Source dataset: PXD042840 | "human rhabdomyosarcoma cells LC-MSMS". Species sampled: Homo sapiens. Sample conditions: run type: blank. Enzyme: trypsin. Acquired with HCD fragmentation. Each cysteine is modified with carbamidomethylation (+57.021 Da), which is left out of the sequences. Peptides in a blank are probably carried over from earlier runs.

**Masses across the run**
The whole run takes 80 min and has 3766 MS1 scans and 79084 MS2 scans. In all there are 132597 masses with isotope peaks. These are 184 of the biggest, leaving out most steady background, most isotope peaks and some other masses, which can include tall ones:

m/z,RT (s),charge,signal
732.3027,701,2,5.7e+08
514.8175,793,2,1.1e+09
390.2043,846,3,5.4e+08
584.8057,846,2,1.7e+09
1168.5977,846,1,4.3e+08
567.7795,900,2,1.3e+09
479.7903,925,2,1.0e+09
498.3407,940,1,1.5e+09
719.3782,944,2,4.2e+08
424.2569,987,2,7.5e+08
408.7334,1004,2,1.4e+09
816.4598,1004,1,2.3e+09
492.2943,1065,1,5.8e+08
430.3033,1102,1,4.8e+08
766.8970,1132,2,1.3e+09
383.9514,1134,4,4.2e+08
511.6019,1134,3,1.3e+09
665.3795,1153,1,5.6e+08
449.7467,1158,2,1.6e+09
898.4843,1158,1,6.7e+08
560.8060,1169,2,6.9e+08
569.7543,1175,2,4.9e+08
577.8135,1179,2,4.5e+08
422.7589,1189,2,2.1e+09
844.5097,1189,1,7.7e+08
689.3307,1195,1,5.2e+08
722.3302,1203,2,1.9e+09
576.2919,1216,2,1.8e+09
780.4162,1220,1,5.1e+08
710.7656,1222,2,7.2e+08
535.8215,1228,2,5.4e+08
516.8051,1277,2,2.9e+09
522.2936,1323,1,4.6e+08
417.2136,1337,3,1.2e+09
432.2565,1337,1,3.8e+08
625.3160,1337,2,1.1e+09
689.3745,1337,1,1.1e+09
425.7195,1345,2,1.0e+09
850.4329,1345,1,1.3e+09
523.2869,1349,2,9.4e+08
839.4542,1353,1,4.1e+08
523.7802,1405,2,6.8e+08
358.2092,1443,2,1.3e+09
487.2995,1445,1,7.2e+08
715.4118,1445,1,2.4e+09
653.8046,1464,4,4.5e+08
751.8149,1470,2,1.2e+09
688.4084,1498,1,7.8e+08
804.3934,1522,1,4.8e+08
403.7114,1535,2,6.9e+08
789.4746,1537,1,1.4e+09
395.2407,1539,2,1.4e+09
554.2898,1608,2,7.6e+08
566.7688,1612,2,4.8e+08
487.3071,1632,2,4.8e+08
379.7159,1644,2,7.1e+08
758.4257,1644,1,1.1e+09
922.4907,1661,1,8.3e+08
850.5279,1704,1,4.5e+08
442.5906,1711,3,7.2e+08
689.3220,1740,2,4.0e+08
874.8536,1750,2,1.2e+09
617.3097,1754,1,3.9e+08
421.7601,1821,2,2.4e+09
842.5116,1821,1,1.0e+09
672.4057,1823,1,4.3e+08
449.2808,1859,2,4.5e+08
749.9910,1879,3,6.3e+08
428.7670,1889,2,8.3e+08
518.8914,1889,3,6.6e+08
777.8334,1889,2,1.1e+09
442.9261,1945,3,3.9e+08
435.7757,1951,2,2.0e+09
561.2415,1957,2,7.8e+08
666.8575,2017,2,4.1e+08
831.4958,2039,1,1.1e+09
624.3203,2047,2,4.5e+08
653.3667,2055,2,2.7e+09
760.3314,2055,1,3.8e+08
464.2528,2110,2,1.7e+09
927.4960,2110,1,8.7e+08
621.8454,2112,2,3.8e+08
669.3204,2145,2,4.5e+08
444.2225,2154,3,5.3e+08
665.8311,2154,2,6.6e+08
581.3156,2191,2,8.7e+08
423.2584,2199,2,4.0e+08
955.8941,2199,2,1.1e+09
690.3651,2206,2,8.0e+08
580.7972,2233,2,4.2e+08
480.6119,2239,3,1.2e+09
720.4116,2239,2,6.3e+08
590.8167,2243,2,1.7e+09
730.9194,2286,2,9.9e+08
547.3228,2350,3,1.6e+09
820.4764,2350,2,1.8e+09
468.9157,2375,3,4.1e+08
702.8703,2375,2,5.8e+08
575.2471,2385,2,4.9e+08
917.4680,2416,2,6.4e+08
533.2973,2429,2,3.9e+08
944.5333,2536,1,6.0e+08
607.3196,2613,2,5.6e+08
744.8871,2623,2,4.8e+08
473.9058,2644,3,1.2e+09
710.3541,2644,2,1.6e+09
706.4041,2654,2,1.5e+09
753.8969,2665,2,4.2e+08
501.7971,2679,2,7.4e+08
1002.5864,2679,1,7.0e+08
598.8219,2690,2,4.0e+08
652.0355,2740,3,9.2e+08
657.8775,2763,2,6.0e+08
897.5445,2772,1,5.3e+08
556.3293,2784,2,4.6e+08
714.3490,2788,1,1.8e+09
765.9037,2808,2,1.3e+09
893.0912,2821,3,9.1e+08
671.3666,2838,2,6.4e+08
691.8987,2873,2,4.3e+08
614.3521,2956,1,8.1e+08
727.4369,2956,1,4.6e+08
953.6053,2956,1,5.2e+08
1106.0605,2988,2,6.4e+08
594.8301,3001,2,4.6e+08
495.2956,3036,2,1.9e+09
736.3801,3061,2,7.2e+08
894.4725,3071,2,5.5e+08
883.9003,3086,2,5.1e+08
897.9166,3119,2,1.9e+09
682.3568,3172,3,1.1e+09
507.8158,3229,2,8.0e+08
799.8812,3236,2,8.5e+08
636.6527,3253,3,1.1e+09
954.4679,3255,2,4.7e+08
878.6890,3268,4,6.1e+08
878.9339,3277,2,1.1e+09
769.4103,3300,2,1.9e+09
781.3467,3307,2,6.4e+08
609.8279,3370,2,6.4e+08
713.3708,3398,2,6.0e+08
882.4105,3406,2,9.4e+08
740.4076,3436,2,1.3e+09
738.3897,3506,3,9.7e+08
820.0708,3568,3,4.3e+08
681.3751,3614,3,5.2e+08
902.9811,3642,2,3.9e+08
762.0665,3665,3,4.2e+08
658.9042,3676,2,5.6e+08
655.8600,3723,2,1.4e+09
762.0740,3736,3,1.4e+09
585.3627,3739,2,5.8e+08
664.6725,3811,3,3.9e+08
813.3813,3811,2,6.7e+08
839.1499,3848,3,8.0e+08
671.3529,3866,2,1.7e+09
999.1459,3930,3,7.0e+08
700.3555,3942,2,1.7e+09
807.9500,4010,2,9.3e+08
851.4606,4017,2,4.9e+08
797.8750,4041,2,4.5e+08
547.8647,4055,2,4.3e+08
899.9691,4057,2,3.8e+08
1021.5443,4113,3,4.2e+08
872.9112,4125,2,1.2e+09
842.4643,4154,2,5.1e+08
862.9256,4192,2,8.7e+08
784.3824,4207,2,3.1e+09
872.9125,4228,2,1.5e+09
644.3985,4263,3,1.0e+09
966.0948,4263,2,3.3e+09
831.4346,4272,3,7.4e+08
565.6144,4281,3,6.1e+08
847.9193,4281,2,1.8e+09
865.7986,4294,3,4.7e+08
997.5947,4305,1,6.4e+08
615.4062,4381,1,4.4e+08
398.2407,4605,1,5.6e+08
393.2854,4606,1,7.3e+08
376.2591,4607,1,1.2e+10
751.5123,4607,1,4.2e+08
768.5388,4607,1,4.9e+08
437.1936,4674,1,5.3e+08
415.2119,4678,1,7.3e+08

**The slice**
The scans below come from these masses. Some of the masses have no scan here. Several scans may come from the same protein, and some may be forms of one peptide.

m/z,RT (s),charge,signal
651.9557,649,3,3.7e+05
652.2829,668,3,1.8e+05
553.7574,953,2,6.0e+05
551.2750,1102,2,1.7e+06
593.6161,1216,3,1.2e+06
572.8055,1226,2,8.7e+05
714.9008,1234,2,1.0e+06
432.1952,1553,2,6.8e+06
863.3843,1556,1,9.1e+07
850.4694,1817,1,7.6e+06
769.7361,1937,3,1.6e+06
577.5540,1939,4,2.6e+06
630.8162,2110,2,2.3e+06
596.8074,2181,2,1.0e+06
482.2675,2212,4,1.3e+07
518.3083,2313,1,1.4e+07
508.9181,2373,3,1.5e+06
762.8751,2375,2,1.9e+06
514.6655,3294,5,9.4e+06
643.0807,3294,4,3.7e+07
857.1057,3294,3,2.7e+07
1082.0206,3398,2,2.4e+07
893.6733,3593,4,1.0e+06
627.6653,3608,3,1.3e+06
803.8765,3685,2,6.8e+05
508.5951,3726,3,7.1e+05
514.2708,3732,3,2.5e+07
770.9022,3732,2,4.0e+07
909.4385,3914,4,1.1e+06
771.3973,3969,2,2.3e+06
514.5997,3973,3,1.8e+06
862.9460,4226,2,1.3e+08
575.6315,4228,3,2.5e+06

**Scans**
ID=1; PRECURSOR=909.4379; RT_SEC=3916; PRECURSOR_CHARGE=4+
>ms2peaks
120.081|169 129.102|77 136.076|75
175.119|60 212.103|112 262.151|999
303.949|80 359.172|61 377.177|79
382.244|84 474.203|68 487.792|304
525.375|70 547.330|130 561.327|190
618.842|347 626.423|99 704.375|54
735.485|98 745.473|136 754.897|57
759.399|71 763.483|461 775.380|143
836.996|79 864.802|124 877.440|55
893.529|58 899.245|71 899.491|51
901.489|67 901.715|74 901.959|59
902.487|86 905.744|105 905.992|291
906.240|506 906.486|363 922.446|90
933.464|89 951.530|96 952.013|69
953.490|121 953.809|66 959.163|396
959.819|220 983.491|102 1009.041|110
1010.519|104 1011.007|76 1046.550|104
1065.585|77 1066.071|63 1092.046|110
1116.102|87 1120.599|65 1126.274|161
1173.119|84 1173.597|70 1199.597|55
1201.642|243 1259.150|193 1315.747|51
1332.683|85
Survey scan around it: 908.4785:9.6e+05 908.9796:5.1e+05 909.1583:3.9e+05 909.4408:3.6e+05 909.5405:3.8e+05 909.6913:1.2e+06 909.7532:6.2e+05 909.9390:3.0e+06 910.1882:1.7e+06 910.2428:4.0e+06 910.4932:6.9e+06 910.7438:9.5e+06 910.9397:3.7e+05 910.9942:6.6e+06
Peptide call: KGQEAGGFFEDASQYDENLSFQDMNLSRPLLK, probability 0.60; other, probability 0.40
From: Probable ATP-dependent RNA helicase DDX27 (DDX27, Q96GQ7), if the peptide is right
Peak assignments:
1010.519  y17 2+
1092.046  y18 2+
1199.597  y20 2+
775.380  b8
922.446  b9
129.102  y1-H2O
120.081  imm. F
136.076  imm. Y

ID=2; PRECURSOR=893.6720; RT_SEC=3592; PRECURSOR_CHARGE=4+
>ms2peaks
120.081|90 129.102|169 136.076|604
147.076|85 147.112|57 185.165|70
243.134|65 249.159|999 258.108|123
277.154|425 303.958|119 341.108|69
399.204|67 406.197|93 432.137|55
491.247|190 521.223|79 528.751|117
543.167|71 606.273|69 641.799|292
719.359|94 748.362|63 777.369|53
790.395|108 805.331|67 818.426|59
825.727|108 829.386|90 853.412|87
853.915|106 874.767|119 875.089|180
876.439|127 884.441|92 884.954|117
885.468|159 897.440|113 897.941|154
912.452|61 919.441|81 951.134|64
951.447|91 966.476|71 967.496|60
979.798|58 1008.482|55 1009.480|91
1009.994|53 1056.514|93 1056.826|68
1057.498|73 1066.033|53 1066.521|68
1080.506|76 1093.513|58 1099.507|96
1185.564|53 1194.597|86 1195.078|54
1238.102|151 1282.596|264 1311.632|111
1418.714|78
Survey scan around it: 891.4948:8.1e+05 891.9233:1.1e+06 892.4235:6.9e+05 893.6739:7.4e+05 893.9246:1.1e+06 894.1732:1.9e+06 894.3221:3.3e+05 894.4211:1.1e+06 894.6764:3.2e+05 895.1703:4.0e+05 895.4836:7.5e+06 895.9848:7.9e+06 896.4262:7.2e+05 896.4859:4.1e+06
Peptide call: YLEDNSDLFSEQLSHPMVAIPEHEALDSKEQ, probability 0.99
From: a variant or close relative of Muscular LMNA-interacting protein (MLIP, Q5VWP3)
Peak assignments:
147.076  y1
491.247  y4
606.273  y5
719.359  y6
790.395  y7
919.441  y8
1056.514  y9
528.751  y9 2+
1282.596  y11
641.799  y11 2+
897.440  y16 2+
1009.480  y18 2+
1066.033  y19 2+
1194.597  y21 2+
1238.102  y22 2+
825.727  y22 3+
1311.632  y23 2+
874.767  y23 3+
912.452  y24 3+
979.798  y26 3+
277.154  b2
406.197  b3
521.223  b4
1056.826  b28 3+
1099.507  b29 3+
258.108  y2-H2O
1057.498  y19-NH3 2+
1185.564  b21-NH3 2+
249.159  a2
243.134  LE internal
399.204  PMVA internal
432.137  DNSD internal
120.081  imm. F
136.076  imm. Y
897.941  y16 2+ isotope

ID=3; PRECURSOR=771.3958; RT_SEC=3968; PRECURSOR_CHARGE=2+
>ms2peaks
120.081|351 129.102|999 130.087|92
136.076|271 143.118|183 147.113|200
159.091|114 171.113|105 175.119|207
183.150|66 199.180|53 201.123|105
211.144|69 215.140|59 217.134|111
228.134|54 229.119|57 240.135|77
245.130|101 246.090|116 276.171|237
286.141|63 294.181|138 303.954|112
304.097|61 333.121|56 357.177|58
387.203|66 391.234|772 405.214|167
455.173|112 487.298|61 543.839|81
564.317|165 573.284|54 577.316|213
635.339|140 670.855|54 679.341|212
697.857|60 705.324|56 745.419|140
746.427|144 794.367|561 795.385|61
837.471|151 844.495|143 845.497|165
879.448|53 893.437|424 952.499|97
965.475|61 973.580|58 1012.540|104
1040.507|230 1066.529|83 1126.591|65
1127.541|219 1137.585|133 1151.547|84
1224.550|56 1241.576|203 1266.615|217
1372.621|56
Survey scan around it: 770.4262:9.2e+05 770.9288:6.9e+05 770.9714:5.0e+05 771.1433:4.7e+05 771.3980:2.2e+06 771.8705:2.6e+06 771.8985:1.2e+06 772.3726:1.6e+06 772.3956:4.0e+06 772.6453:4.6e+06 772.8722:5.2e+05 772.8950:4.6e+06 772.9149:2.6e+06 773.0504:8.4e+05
Peptide call: FKEANN[Deamidated]FLWPFK, probability 0.95
From: Large ribosomal subunit protein uL30 (RPL7, P18124)
Peak assignments:
147.113  y1
294.181  y2
391.234  y3
577.316  y4
837.471  y6
952.499  y7
1066.529  y8
1137.585  y9
1266.615  y10
697.857  y11 2+
276.171  b2
405.214  b3
705.324  b6
965.475  b8
1151.547  b9
129.102  y1-H2O
130.087  y1-NH3
387.203  b3-H2O
120.081  imm. F
159.091  imm. W

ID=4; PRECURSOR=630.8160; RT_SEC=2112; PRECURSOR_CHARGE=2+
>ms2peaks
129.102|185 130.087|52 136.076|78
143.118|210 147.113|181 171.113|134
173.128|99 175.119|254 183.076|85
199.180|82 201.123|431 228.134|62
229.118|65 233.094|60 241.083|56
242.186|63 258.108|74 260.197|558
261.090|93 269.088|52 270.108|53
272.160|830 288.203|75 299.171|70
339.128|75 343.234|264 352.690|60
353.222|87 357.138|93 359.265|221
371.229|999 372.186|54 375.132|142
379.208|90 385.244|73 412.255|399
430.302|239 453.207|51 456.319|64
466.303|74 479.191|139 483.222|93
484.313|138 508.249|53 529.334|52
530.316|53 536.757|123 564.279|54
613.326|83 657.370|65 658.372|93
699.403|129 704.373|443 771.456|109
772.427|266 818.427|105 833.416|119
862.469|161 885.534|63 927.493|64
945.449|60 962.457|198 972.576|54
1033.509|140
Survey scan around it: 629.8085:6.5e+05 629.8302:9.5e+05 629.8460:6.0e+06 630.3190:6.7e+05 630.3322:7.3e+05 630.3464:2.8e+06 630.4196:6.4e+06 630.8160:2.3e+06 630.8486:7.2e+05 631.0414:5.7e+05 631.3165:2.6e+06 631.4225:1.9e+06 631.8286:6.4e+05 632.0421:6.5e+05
Peptide call: GLQEEPVEGFR, probability 0.99
From: Ubiquitin-conjugating enzyme E2 R1 (CDC34, P49427)
Peak assignments:
175.119  y1
379.208  y3
508.249  y4
704.373  y6
352.690  y6 2+
833.416  y7
962.457  y8
171.113  b2
299.171  b3
536.757  y9-H2O 2+
143.118  a2

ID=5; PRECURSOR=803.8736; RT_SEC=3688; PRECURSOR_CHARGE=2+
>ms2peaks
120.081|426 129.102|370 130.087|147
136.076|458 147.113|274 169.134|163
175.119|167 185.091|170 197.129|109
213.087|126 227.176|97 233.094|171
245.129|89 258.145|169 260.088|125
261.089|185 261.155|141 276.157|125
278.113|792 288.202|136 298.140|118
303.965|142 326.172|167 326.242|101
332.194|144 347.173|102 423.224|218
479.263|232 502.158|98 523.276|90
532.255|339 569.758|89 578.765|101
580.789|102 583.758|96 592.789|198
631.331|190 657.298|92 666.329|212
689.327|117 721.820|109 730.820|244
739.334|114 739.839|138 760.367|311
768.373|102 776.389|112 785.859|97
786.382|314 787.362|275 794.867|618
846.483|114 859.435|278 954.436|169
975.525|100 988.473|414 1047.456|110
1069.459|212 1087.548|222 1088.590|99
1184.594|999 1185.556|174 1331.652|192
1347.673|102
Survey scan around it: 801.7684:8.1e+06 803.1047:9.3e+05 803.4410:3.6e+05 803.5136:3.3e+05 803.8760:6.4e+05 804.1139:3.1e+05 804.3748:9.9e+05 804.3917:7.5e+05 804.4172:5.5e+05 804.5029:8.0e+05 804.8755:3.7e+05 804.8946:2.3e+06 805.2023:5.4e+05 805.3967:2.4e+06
Peptide call: ETTDDSLREHFEK, probability 0.99
From: Heterogeneous nuclear ribonucleoprotein A3 (HNRNPA3, P51991)
Peak assignments:
147.113  y1
276.157  y2
423.224  y3
689.327  y5
523.276  y8 2+
580.789  y9 2+
1047.456  b9
730.820  b12 2+
129.102  y1-H2O
130.087  y1-NH3
258.145  y2-H2O
213.087  b2-H2O
583.758  b10-H2O 2+
657.298  b11-H2O 2+
721.820  b12-H2O 2+
794.867  precursor-H2O 2+
120.081  imm. F

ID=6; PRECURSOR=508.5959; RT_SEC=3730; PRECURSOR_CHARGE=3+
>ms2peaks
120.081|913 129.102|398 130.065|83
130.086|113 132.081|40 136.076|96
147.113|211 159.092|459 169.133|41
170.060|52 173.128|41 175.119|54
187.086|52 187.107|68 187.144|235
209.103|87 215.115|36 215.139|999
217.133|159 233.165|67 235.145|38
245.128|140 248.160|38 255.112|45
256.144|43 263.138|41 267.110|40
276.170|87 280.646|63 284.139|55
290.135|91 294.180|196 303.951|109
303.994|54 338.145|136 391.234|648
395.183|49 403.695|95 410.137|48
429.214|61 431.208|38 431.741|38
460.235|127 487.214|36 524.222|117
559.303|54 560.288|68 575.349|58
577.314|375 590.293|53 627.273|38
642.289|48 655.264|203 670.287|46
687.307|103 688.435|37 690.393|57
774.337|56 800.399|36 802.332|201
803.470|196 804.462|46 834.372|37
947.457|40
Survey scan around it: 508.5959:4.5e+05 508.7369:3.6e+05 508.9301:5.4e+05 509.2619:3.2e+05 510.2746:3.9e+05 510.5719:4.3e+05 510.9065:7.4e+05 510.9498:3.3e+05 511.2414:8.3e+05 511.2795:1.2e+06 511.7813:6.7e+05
Compared with scan 3, this peptide measures about 18.01 Da lighter. The peaks in common include that scan's b2, y1, y2, y3 and y4. Moved by the same mass: that scan's b6 to 687.307, b8 to 947.457.
Peptide call: FKEANN[Ammonia-loss]FLWPFK, probability 0.70; other, probability 0.30
From: Large ribosomal subunit protein uL30 (RPL7, P18124), if the peptide is right
Peak assignments:
147.113  y1
294.180  y2
391.234  y3
577.314  y4
690.393  y5
560.288  y9 2+
276.170  b2
590.293  b5
687.307  b6
834.372  b7
947.457  b8
129.102  y1-H2O
130.086  y1-NH3
559.303  y4-H2O
280.646  y4-NH3 2+
670.287  b6-NH3
217.133  PF-CO internal
245.128  PF internal
256.144  WP-CO internal
284.139  WP internal
431.208  WPF internal
120.081  imm. F
159.092  imm. W

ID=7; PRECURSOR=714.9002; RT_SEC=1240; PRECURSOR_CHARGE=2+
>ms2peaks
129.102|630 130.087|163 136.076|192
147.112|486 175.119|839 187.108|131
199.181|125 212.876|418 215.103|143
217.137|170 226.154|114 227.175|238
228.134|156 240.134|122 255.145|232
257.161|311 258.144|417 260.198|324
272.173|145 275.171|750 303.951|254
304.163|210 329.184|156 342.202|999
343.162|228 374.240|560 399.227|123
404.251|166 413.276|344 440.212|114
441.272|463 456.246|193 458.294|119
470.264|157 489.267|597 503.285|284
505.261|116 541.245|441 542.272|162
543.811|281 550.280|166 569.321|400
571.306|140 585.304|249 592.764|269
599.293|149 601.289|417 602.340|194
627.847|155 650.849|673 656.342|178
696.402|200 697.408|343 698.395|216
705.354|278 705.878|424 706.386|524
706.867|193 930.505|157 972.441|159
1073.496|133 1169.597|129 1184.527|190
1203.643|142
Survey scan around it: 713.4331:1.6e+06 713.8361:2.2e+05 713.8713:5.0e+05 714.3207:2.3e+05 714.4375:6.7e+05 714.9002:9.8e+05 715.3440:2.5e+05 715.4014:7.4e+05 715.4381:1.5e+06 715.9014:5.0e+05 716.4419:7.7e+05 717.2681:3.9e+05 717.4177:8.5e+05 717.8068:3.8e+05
Peptide call: KPCVNKEELALK, probability 0.90
From: Paraneoplastic antigen-like protein 8A (PNMA8A, Q86V59)
Peak assignments:
147.112  y1
260.198  y2
1203.643  y10
650.849  y11 2+
226.154  b2
599.293  b5
1169.597  b10
585.304  b10 2+
129.102  y1-H2O
130.087  y1-NH3
706.386  precursor-NH3 2+

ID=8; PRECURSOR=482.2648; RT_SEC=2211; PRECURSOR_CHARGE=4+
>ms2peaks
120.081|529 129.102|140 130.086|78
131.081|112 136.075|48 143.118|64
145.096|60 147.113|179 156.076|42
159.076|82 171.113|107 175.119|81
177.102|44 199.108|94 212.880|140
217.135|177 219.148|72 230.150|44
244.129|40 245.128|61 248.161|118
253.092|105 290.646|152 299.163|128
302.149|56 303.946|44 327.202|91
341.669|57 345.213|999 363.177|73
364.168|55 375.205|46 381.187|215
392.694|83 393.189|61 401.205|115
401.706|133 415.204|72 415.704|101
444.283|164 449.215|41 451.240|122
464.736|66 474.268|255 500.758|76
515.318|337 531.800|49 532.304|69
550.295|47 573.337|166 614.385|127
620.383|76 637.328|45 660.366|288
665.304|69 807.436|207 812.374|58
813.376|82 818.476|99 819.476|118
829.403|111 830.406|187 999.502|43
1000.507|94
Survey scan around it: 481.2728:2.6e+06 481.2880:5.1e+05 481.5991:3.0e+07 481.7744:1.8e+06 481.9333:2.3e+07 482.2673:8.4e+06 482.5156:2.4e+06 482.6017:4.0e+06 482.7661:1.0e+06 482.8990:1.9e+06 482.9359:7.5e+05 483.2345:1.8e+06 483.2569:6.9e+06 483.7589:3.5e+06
Peptide call: unidentified
Several fragments fit a peptide of similar m/z: KDHPFGFVAVPTK, 3+, precursor 481.60. Ions: y1 147.113, b2 244.129, y2 248.161, y3 345.213, b3 381.187, y4 444.283, y5 515.318, y6 614.385, y8 818.476, b7 829.403, b9 999.502

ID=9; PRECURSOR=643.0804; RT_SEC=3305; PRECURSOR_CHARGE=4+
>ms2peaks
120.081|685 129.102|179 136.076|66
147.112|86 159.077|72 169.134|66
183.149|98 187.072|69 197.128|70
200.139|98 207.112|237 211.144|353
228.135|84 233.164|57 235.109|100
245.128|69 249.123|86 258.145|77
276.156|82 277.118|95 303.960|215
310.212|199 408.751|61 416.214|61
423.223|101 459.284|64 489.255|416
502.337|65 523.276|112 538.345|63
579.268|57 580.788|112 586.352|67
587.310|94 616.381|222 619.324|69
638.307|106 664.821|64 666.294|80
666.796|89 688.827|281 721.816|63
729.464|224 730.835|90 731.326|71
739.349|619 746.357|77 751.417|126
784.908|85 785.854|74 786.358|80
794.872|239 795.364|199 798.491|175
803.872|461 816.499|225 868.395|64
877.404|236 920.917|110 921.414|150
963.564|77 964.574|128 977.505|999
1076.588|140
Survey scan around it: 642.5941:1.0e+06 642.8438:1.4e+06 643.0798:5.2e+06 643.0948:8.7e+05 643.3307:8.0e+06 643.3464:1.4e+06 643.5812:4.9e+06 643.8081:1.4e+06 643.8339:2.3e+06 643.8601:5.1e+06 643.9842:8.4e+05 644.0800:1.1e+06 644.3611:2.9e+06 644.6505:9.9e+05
Compared with scan 5, the neutral mass is about 962.56 Da heavier. The peaks in common include scan 5's y1, y2, y3, y8 2+ and y9 2+.
Peptide call: KLFIGGLSFETTDDSLREHFEK, probability 0.99
From: Heterogeneous nuclear ribonucleoprotein A3 (HNRNPA3, P51991)
Peak assignments:
147.112  y1
276.156  y2
423.223  y3
523.276  y8 2+
580.788  y9 2+
638.307  y10 2+
688.827  y11 2+
739.349  y12 2+
803.872  y13 2+
877.404  y14 2+
920.917  y15 2+
502.337  b4
616.381  b6
729.464  b7
816.499  b8
408.751  b8 2+
963.564  b9
129.102  y1-H2O
258.145  y2-H2O
730.835  y12-NH3 2+
794.872  y13-H2O 2+
795.364  y13-NH3 2+
868.395  y14-H2O 2+
798.491  b8-H2O
207.112  SF-CO internal
228.135  IGG internal
235.109  SF internal
249.123  FE-CO internal
277.118  FE internal
120.081  imm. F
921.414  y15 2+ isotope

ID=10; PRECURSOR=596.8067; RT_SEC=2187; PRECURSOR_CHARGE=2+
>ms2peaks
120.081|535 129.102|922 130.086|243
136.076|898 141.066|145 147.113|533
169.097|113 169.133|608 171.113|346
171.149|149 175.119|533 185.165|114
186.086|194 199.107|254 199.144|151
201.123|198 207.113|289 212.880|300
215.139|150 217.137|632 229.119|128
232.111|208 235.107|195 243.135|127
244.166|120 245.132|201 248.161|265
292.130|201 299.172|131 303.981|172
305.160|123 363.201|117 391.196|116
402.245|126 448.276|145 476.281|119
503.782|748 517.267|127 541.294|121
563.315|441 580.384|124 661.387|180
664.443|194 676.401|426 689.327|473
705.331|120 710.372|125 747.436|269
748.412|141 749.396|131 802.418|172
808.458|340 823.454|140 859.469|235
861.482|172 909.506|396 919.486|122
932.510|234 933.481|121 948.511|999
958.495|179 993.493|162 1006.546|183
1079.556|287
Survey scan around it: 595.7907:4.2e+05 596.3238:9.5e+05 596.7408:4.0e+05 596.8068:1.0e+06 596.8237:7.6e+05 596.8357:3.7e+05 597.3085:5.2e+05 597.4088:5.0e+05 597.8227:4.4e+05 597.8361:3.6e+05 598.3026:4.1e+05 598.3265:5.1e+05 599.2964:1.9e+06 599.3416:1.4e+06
Peptide call: YAGVLPADVCK, probability 0.75; other, probability 0.25
From: A disintegrin and metalloproteinase with thrombospondin motifs 5 (ADAMTS5, Q9UNA0), if the peptide is right
Peak assignments:
147.113  y1
689.327  y6
802.418  y7
958.495  y9
235.107  b2
292.130  b3
391.196  b4
129.102  y1-H2O
130.086  y1-NH3
207.113  a2
363.201  a4
136.076  imm. Y

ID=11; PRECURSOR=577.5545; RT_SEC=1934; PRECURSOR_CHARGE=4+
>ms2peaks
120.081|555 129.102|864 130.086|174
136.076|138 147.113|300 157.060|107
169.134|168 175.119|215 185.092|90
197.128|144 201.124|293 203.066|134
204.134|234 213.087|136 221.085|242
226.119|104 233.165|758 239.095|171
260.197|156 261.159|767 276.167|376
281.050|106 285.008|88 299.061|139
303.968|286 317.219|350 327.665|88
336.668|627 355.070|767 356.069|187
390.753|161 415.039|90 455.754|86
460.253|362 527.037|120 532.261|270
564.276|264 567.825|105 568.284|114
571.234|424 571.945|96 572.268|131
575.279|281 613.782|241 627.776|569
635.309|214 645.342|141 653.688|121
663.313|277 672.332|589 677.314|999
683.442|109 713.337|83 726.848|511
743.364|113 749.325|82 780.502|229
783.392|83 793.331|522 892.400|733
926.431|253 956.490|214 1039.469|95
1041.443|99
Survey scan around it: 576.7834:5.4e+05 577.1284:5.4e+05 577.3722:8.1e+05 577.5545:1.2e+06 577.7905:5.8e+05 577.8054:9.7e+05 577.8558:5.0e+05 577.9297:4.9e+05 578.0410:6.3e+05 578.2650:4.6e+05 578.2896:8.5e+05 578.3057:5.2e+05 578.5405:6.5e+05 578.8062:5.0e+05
Peptide call: SDFKEYEKEQDKPPNLVLK, probability 0.90
From: Peptidyl-prolyl cis-trans isomerase-like 4 (PPIL4, Q8WUA2)
Peak assignments:
147.113  y1
260.197  y2
683.442  y6
780.502  y7
390.753  y7 2+
527.037  y17 4+
203.066  b2
129.102  y1-H2O
130.086  y1-NH3
567.825  y10-NH3 2+
120.081  imm. F
136.076  imm. Y

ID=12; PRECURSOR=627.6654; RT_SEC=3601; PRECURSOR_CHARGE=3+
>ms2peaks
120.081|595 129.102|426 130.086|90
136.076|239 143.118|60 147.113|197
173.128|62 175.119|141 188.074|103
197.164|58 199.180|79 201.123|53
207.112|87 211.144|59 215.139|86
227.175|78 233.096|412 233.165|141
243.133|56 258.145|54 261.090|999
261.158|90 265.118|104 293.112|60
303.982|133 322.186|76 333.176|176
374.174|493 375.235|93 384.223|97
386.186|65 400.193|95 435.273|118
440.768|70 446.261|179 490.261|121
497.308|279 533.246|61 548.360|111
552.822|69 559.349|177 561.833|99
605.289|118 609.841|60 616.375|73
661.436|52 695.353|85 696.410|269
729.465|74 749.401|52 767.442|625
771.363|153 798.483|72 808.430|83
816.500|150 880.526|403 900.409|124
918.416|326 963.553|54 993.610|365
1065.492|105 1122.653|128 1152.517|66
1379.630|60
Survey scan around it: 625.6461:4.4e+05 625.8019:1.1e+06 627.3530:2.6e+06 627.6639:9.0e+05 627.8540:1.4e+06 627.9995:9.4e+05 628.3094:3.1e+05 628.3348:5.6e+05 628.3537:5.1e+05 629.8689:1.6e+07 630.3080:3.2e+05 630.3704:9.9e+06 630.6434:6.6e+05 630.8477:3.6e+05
Peptide call: KLFIGGLSFET[Dehydrated]TDDSLR, probability 0.40; KLFIGGLSFETT[Dehydrated]DDSLR, probability 0.40; KLFIGGLSFE[Dehydrated]TTDDSLR, probability 0.05
From: Heterogeneous nuclear ribonucleoprotein A3 (HNRNPA3, P51991)
Peak assignments (top candidate):
175.119  y1
375.235  y3
490.261  y4
605.289  y5
918.416  y8
1065.492  y9
533.246  y9 2+
1152.517  y10
616.375  b6
729.465  b7
816.500  b8
771.363  y7-H2O
386.186  y7-H2O 2+
900.409  y8-H2O
798.483  b8-H2O
258.145  GLS internal
120.081  imm. F

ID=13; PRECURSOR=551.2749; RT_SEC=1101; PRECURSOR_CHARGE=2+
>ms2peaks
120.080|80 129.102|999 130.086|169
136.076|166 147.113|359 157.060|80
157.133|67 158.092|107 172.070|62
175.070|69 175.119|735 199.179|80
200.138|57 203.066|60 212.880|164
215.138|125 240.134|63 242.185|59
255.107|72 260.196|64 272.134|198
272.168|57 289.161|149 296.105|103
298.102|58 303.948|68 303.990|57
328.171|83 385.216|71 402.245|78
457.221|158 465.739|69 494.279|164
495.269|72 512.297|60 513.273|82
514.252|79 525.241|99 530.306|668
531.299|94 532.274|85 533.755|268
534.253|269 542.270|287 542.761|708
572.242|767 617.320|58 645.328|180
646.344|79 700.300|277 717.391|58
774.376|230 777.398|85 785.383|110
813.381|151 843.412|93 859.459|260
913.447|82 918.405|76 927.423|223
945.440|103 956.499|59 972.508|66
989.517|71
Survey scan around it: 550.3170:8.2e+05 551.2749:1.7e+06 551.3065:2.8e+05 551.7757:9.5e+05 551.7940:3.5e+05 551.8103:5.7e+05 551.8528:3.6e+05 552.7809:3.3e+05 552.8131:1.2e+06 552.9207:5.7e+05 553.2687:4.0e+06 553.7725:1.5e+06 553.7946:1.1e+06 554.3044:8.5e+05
Peptide call: GNREDQINR, probability 0.99
From: Large ribosomal subunit protein uL30 (RPL7, P18124)
Peak assignments:
175.119  y1
289.161  y2
402.245  y3
530.306  y4
645.328  y5
774.376  y6
465.739  y7 2+
172.070  b2
328.171  b3
457.221  b4
572.242  b5
700.300  b6
813.381  b7
927.423  b8
158.092  y1-NH3
272.134  y2-NH3
385.216  y3-NH3
513.273  y4-NH3
913.447  y7-NH3
514.252  y8-NH3 2+
785.383  a7
542.270  precursor-H2O 2+
542.761  precursor-NH3 2+

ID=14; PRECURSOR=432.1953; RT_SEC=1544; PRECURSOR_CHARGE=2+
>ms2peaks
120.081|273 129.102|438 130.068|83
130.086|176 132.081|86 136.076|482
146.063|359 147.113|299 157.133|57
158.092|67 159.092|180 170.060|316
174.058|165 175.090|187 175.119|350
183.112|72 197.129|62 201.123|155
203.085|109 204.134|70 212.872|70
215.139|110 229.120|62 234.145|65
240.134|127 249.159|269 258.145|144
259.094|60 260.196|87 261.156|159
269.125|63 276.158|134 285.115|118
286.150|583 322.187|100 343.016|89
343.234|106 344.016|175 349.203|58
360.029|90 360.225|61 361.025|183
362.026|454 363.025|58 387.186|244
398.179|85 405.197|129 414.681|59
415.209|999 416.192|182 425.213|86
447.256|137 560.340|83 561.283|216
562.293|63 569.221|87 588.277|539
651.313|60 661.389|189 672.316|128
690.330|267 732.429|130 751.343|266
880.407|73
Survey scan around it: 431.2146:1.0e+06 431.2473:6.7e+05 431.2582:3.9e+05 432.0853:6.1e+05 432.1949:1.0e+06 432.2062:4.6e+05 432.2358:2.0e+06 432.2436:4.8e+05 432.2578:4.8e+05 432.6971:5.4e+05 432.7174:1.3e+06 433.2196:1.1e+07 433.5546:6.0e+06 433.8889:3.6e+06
Peptide call: [Acetyl]-MEGVEEK, probability 0.99
From: Large ribosomal subunit protein uL30 (RPL7, P18124)
Peak assignments:
147.113  y1
276.158  y2
405.197  y3
561.283  y5
690.330  y6
174.058  b1
129.102  y1-H2O
130.086  y1-NH3
258.145  y2-H2O
387.186  y3-H2O
672.316  y6-H2O
146.063  a1

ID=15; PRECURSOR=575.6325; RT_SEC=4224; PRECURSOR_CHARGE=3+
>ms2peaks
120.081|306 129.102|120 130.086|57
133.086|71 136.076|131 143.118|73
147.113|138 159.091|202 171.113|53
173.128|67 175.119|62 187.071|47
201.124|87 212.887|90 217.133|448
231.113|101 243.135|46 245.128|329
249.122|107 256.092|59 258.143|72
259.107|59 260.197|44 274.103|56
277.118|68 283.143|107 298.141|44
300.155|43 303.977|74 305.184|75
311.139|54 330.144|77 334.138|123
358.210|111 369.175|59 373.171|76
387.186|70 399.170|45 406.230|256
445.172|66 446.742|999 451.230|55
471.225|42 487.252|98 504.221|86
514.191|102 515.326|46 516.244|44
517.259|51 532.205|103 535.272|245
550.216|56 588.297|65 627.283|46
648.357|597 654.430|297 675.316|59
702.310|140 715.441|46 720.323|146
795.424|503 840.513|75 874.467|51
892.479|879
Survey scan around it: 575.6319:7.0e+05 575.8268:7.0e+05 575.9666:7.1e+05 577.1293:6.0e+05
Peptide call: EFADSLGIPFLETSAK, probability 0.99
From: Ras-related protein Rab-1A (RAB1A, P62820) (or a close relative)
Peak assignments:
147.113  y1
305.184  y3
406.230  y4
535.272  y5
648.357  y6
795.424  y7
892.479  y8
446.742  y8 2+
277.118  b2
550.216  b5
720.323  b7
129.102  y1-H2O
130.086  y1-NH3
201.124  y2-NH3
517.259  y5-H2O
874.467  y8-H2O
259.107  b2-H2O
330.144  b3-H2O
445.172  b4-H2O
532.205  b5-H2O
702.310  b7-H2O
249.122  a2
143.118  LG-CO internal
171.113  LG internal
187.071  AD internal
217.133  PF-CO internal
243.135  LE internal
245.128  PF internal
256.092  ADS-H2O internal
258.143  SLG internal
274.103  ADS internal
334.138  FAD internal
358.210  IPF internal
373.171  DSLG internal
387.186  ADSL internal
487.252  PFLE internal
120.081  imm. F

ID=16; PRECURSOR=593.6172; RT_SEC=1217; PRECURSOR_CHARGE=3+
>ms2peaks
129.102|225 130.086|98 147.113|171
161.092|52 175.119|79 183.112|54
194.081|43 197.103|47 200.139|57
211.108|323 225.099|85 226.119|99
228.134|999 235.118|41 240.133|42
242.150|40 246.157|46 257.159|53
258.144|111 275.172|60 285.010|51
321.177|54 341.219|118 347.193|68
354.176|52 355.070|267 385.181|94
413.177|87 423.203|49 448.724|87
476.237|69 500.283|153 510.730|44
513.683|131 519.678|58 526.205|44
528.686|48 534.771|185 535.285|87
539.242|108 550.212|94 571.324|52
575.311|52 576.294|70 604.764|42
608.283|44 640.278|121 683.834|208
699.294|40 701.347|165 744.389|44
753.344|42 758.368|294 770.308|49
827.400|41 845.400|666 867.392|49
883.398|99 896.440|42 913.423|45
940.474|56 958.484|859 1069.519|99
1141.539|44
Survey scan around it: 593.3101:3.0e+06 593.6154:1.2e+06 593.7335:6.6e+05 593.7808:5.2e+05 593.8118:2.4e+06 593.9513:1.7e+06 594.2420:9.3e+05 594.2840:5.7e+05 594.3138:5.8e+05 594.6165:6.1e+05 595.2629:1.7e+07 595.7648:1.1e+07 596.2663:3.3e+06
Peptide call: TSSHPEMLHGMAPQQK, probability 0.99
From: Muscular LMNA-interacting protein (MLIP, Q5VWP3)
Peak assignments:
147.113  y1
275.172  y2
500.283  y4
571.324  y5
896.440  y8
448.724  y8 2+
683.834  y12 2+
413.177  b4
770.308  b7
883.398  b8
510.730  b9 2+
539.242  b10 2+
604.764  b11 2+
640.278  b12 2+
129.102  y1-H2O
130.086  y1-NH3
257.159  y2-H2O
258.144  y2-NH3
161.092  a2
385.181  a4
354.176  PQQ internal
608.283  PEMLH internal

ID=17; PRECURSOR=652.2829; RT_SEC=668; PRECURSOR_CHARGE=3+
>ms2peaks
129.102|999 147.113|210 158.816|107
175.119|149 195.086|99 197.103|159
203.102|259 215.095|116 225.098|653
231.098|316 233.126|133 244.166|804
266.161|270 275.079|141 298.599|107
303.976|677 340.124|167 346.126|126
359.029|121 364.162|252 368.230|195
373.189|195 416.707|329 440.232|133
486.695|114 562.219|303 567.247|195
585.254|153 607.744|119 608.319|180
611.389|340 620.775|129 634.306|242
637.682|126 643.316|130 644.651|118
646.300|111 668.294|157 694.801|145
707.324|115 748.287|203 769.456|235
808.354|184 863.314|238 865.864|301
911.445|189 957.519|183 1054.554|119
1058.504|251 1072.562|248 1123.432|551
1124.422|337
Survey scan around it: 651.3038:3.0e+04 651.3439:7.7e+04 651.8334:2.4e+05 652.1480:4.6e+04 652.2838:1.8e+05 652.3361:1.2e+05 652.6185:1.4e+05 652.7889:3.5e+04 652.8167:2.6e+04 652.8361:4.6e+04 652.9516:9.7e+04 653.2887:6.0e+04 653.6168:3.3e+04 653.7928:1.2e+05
Peptide call: SHDGAVHKPYN[Deamidated]CSHCGK, probability 0.99
From: Myc-associated zinc finger protein (MAZ, P56270)
Peak assignments:
147.113  y1
364.162  y3
748.287  y6
863.314  y7
1123.432  y9
562.219  y9 2+
694.801  y11 2+
808.354  y14 2+
865.864  y15 2+
225.098  b2
340.124  b3
567.247  b6
416.707  b8 2+
129.102  y1-H2O
911.445  b9-H2O
197.103  a2

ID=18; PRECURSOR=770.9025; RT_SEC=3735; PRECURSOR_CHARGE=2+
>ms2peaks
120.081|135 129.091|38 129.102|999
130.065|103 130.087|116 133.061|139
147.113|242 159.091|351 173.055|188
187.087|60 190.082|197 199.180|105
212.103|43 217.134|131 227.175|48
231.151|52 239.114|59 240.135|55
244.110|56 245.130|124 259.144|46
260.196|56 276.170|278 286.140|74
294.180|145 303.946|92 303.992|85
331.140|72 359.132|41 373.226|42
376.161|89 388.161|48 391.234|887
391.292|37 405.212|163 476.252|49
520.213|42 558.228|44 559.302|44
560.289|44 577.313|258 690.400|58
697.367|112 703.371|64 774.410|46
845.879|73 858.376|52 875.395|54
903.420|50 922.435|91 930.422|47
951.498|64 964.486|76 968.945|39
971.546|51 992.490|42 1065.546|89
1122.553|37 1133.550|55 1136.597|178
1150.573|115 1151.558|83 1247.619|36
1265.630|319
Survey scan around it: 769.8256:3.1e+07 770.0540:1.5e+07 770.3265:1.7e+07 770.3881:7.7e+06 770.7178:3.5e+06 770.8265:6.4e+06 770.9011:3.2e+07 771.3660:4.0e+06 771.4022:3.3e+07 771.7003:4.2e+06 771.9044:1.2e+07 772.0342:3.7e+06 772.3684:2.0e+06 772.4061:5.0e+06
Compared with scan 3, the neutral mass is about 0.99 Da lighter. Recurring here: that scan's b2, b3, y1, y2, y3 and y4. Moved by the same mass: that scan's b8 to 964.486, b9 to 1150.573, y7 to 951.498, y8 to 1065.546, y9 to 1136.597.
Peptide call: FKEANNFLWPFK, probability 0.99
From: Large ribosomal subunit protein uL30 (RPL7, P18124)
Peak assignments:
147.113  y1
294.180  y2
391.234  y3
577.313  y4
690.400  y5
951.498  y7
1065.546  y8
1136.597  y9
1265.630  y10
697.367  y11 2+
276.170  b2
405.212  b3
476.252  b4
964.486  b8
1150.573  b9
1247.619  b10
129.102  y1-H2O
130.087  y1-NH3
373.226  y3-H2O
559.302  y4-H2O
560.289  y4-NH3
259.144  b2-NH3
1133.550  b9-NH3
217.134  PF-CO internal
245.130  PF internal
376.161  NNF internal
120.081  imm. F
159.091  imm. W

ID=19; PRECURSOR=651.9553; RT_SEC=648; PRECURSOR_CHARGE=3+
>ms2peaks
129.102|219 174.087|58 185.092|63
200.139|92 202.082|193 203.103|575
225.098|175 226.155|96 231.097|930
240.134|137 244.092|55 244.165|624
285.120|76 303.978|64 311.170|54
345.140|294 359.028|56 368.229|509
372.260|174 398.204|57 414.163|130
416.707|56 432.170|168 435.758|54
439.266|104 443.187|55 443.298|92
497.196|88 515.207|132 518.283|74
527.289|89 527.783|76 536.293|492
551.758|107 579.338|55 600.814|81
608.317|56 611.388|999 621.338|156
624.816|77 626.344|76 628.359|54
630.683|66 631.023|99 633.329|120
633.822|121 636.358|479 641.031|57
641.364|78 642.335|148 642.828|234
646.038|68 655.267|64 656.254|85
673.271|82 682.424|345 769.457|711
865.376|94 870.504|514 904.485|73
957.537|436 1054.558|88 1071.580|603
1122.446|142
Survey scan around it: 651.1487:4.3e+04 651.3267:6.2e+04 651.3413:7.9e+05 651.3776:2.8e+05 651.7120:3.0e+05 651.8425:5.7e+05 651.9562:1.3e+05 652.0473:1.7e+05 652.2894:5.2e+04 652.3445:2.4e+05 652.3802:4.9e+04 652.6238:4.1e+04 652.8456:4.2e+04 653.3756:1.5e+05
Against scan 17, the neutral mass is about 0.98 Da lighter. The peaks in common include that scan's b2 and b8 2+. Moved by the same mass, divided by the ion's charge: scan 17's y9 to 1122.446, y15 2+ to 865.376.
Peptide call: SHDGAVHKPYNCSHCGK, probability 0.60; other, probability 0.40
From: Myc-associated zinc finger protein (MAZ, P56270), if the peptide is right
Peak assignments:
1122.446  y9
865.376  y15 2+
225.098  b2
416.707  b8 2+
129.102  y1-H2O
Likely also present: TENSTSAPAAKPK, 2+, precursor 651.34. Ions: b2 231.097, y2 244.165, b3 345.140, y3 372.260, b4 432.170, y4 443.298, y6 611.388, y7 682.424, y8 769.457, y9 870.504, y10 957.537, y11 1071.580

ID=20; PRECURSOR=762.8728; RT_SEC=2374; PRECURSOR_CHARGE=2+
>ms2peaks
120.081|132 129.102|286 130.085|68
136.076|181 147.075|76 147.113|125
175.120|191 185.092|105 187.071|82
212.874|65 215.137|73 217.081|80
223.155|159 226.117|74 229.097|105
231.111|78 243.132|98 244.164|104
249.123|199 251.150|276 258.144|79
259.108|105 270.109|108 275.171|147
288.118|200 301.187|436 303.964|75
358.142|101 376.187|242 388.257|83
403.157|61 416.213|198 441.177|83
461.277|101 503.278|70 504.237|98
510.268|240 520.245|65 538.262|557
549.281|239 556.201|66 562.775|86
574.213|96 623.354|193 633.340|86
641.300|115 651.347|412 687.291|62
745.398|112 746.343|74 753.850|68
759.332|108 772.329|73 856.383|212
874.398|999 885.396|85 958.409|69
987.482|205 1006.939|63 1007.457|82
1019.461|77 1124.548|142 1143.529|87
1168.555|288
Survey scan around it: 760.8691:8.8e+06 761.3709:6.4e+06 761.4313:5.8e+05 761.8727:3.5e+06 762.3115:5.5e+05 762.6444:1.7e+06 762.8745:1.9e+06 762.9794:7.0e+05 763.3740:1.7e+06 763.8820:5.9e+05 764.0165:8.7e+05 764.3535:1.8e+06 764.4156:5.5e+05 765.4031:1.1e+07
Peptide call: GETIHIPTMEN[Deamidated]GPK, probability 0.99
From: Branched-chain-amino-acid aminotransferase, cytosolic (BCAT1, P54687)
Peak assignments:
147.113  y1
244.164  y2
301.187  y3
416.213  y4
874.398  y8
987.482  y9
1124.548  y10
562.775  y10 2+
187.071  b2
288.118  b3
538.262  b5
651.347  b6
641.300  b12 2+
129.102  y1-H2O
130.085  y1-NH3
759.332  y7-H2O
856.383  y8-H2O
270.109  b3-H2O
520.245  b5-H2O
633.340  b6-H2O
510.268  a5
623.354  a6
215.137  TI internal
223.155  IH-CO internal
251.150  IH internal

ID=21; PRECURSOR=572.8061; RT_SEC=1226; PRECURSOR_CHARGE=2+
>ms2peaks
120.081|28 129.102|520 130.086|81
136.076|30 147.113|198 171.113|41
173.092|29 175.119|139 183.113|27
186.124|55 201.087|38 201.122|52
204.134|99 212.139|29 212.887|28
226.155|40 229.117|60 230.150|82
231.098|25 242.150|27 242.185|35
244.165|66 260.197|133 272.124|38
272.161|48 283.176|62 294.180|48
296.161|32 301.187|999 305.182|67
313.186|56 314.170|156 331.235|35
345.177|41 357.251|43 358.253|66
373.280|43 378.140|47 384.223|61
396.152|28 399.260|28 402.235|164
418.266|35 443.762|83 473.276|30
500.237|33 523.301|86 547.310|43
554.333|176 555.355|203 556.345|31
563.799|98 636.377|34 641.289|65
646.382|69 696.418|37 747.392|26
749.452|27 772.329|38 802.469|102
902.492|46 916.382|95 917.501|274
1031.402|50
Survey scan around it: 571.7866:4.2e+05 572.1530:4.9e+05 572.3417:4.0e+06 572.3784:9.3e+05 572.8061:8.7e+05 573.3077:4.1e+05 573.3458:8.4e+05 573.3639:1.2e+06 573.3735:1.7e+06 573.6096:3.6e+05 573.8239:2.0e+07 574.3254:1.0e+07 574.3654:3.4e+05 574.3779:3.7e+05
Peptide call: EEHIDKVFK, probability 0.90
From: Alpha-taxilin (TXLNA, P40222) (or a close relative)
Peak assignments:
147.113  y1
294.180  y2
636.377  y5
749.452  y6
443.762  y7 2+
396.152  b3
129.102  y1-H2O
130.086  y1-NH3
378.140  b3-H2O
231.098  a2
563.799  precursor-H2O 2+
120.081  imm. F

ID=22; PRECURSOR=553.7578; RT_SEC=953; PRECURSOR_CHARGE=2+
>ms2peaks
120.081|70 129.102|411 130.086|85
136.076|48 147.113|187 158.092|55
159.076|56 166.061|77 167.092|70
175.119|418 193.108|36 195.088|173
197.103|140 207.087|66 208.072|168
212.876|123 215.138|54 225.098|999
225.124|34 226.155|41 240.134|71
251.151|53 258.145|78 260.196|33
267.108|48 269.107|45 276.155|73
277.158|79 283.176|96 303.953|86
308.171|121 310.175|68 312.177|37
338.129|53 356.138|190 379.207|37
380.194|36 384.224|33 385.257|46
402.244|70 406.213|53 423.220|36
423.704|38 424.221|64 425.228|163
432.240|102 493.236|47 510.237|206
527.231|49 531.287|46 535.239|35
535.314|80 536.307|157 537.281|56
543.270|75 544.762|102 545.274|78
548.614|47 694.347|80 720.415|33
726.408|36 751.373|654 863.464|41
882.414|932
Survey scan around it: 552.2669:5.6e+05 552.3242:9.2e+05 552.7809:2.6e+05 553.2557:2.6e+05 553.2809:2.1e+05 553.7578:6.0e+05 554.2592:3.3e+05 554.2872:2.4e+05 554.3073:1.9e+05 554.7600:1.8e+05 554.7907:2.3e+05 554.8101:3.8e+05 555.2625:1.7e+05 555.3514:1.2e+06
Peptide call: SHMGYEQVR, probability 0.99
From: Zinc fingers and homeoboxes protein 1 (ZHX1, Q9UKY1)
Peak assignments:
175.119  y1
402.244  y3
531.287  y4
694.347  y5
751.373  y6
882.414  y7
510.237  y8 2+
225.098  b2
356.138  b3
158.092  y1-NH3
338.129  b3-H2O
197.103  a2
269.107  HM internal
136.076  imm. Y

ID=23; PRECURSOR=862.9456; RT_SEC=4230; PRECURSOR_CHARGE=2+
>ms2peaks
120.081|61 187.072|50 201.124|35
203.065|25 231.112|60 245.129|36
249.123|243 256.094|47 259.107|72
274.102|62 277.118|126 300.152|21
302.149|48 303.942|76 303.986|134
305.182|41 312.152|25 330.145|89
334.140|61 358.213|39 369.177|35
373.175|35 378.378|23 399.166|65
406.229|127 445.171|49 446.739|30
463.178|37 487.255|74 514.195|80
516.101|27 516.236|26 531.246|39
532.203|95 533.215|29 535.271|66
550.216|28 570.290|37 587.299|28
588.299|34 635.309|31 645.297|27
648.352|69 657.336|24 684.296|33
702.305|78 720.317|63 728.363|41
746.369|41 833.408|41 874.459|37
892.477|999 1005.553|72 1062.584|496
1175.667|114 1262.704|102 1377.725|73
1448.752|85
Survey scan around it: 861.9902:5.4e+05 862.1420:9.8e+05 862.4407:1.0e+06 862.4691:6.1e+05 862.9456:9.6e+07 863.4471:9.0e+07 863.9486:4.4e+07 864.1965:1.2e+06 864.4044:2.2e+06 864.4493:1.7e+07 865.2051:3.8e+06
Same neutral mass as scan 15, at another charge and at about the same time. Recurring here: scan 15's b5, b7, y3, y4, y5, y6, y8 and y8 2+.
Peptide call: EFADSLGIPFLETSAK, probability 0.99
From: Ras-related protein Rab-1A (RAB1A, P62820) (or a close relative)
Peak assignments:
305.182  y3
406.229  y4
535.271  y5
648.352  y6
892.477  y8
446.739  y8 2+
1005.553  y9
1062.584  y10
1175.667  y11
1262.704  y12
1377.725  y13
1448.752  y14
277.118  b2
463.178  b4
550.216  b5
720.317  b7
833.408  b8
201.124  y2-NH3
874.459  y8-H2O
259.107  b2-H2O
330.145  b3-H2O
445.171  b4-H2O
532.203  b5-H2O
645.297  b6-H2O
702.305  b7-H2O
249.123  a2
187.072  AD internal
203.065  DS internal
245.129  PF internal
256.094  ADS-H2O internal
274.102  ADS internal
334.140  FAD internal
358.213  IPF internal
487.255  PFLE internal
588.299  PFLET internal
120.081  imm. F

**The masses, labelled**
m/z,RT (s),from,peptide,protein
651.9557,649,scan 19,SHDGAVHKPYNCSHCGK (uncertain),"MAZ, if the peptide is right"
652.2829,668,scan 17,SHDGAVHKPYN[Deamidated]CSHCGK,MAZ
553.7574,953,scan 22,SHMGYEQVR,ZHX1
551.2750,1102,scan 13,GNREDQINR,RPL7
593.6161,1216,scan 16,TSSHPEMLHGMAPQQK,MLIP
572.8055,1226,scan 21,EEHIDKVFK,TXLNA (or a close relative)
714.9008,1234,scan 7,KPCVNKEELALK,PNMA8A
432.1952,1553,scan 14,[Acetyl]-MEGVEEK,RPL7
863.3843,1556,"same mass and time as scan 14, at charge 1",[Acetyl]-MEGVEEK,RPL7
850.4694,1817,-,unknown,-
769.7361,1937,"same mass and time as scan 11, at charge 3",SDFKEYEKEQDKPPNLVLK,PPIL4
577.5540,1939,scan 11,SDFKEYEKEQDKPPNLVLK,PPIL4
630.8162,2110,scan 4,GLQEEPVEGFR,CDC34
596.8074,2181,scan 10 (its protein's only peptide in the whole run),YAGVLPADVCK (uncertain),"ADAMTS5, if the peptide is right (rests on one peptide)"
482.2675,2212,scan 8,unknown,-
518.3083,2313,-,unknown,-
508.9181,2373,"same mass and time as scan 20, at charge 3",GETIHIPTMEN[Deamidated]GPK,BCAT1
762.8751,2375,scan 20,GETIHIPTMEN[Deamidated]GPK,BCAT1
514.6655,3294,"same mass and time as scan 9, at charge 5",KLFIGGLSFETTDDSLREHFEK,HNRNPA3
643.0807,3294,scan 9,KLFIGGLSFETTDDSLREHFEK,HNRNPA3
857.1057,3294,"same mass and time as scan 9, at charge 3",KLFIGGLSFETTDDSLREHFEK,HNRNPA3
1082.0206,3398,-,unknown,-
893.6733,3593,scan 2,YLEDNSDLFSEQLSHPMVAIPEHEALDSKEQ,a variant or close relative of MLIP
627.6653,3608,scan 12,KLFIGGLSFET[Dehydrated]TDDSLR (site uncertain),HNRNPA3
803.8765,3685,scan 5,ETTDDSLREHFEK,HNRNPA3
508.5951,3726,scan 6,FKEANN[Ammonia-loss]FLWPFK (uncertain),"RPL7, if the peptide is right"
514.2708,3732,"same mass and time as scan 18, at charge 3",FKEANNFLWPFK,RPL7
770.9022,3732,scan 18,FKEANNFLWPFK,RPL7
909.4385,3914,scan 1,KGQEAGGFFEDASQYDENLSFQDMNLSRPLLK (uncertain),"DDX27, if the peptide is right"
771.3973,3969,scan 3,FKEANN[Deamidated]FLWPFK,RPL7
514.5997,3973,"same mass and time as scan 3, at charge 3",FKEANN[Deamidated]FLWPFK,RPL7
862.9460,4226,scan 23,EFADSLGIPFLETSAK,RAB1A (or a close relative)
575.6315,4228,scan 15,EFADSLGIPFLETSAK,RAB1A (or a close relative)

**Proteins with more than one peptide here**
- Scans 2 and 16: 2 peptides of Muscular LMNA-interacting protein (MLIP, Q5VWP3) or of its close relatives.
- Scans 3, 13, 14 and 18: 3 peptides of Large ribosomal subunit protein uL30 (RPL7, P18124). These scans cover residues 1-7, 201-212 and 234-242 of its 248 residues. Scan 6 may belong here too.
- Scans 5, 9 and 12: 3 peptides of Heterogeneous nuclear ribonucleoprotein A3 (HNRNPA3, P51991). These scans cover residues 36-57 of its 378 residues.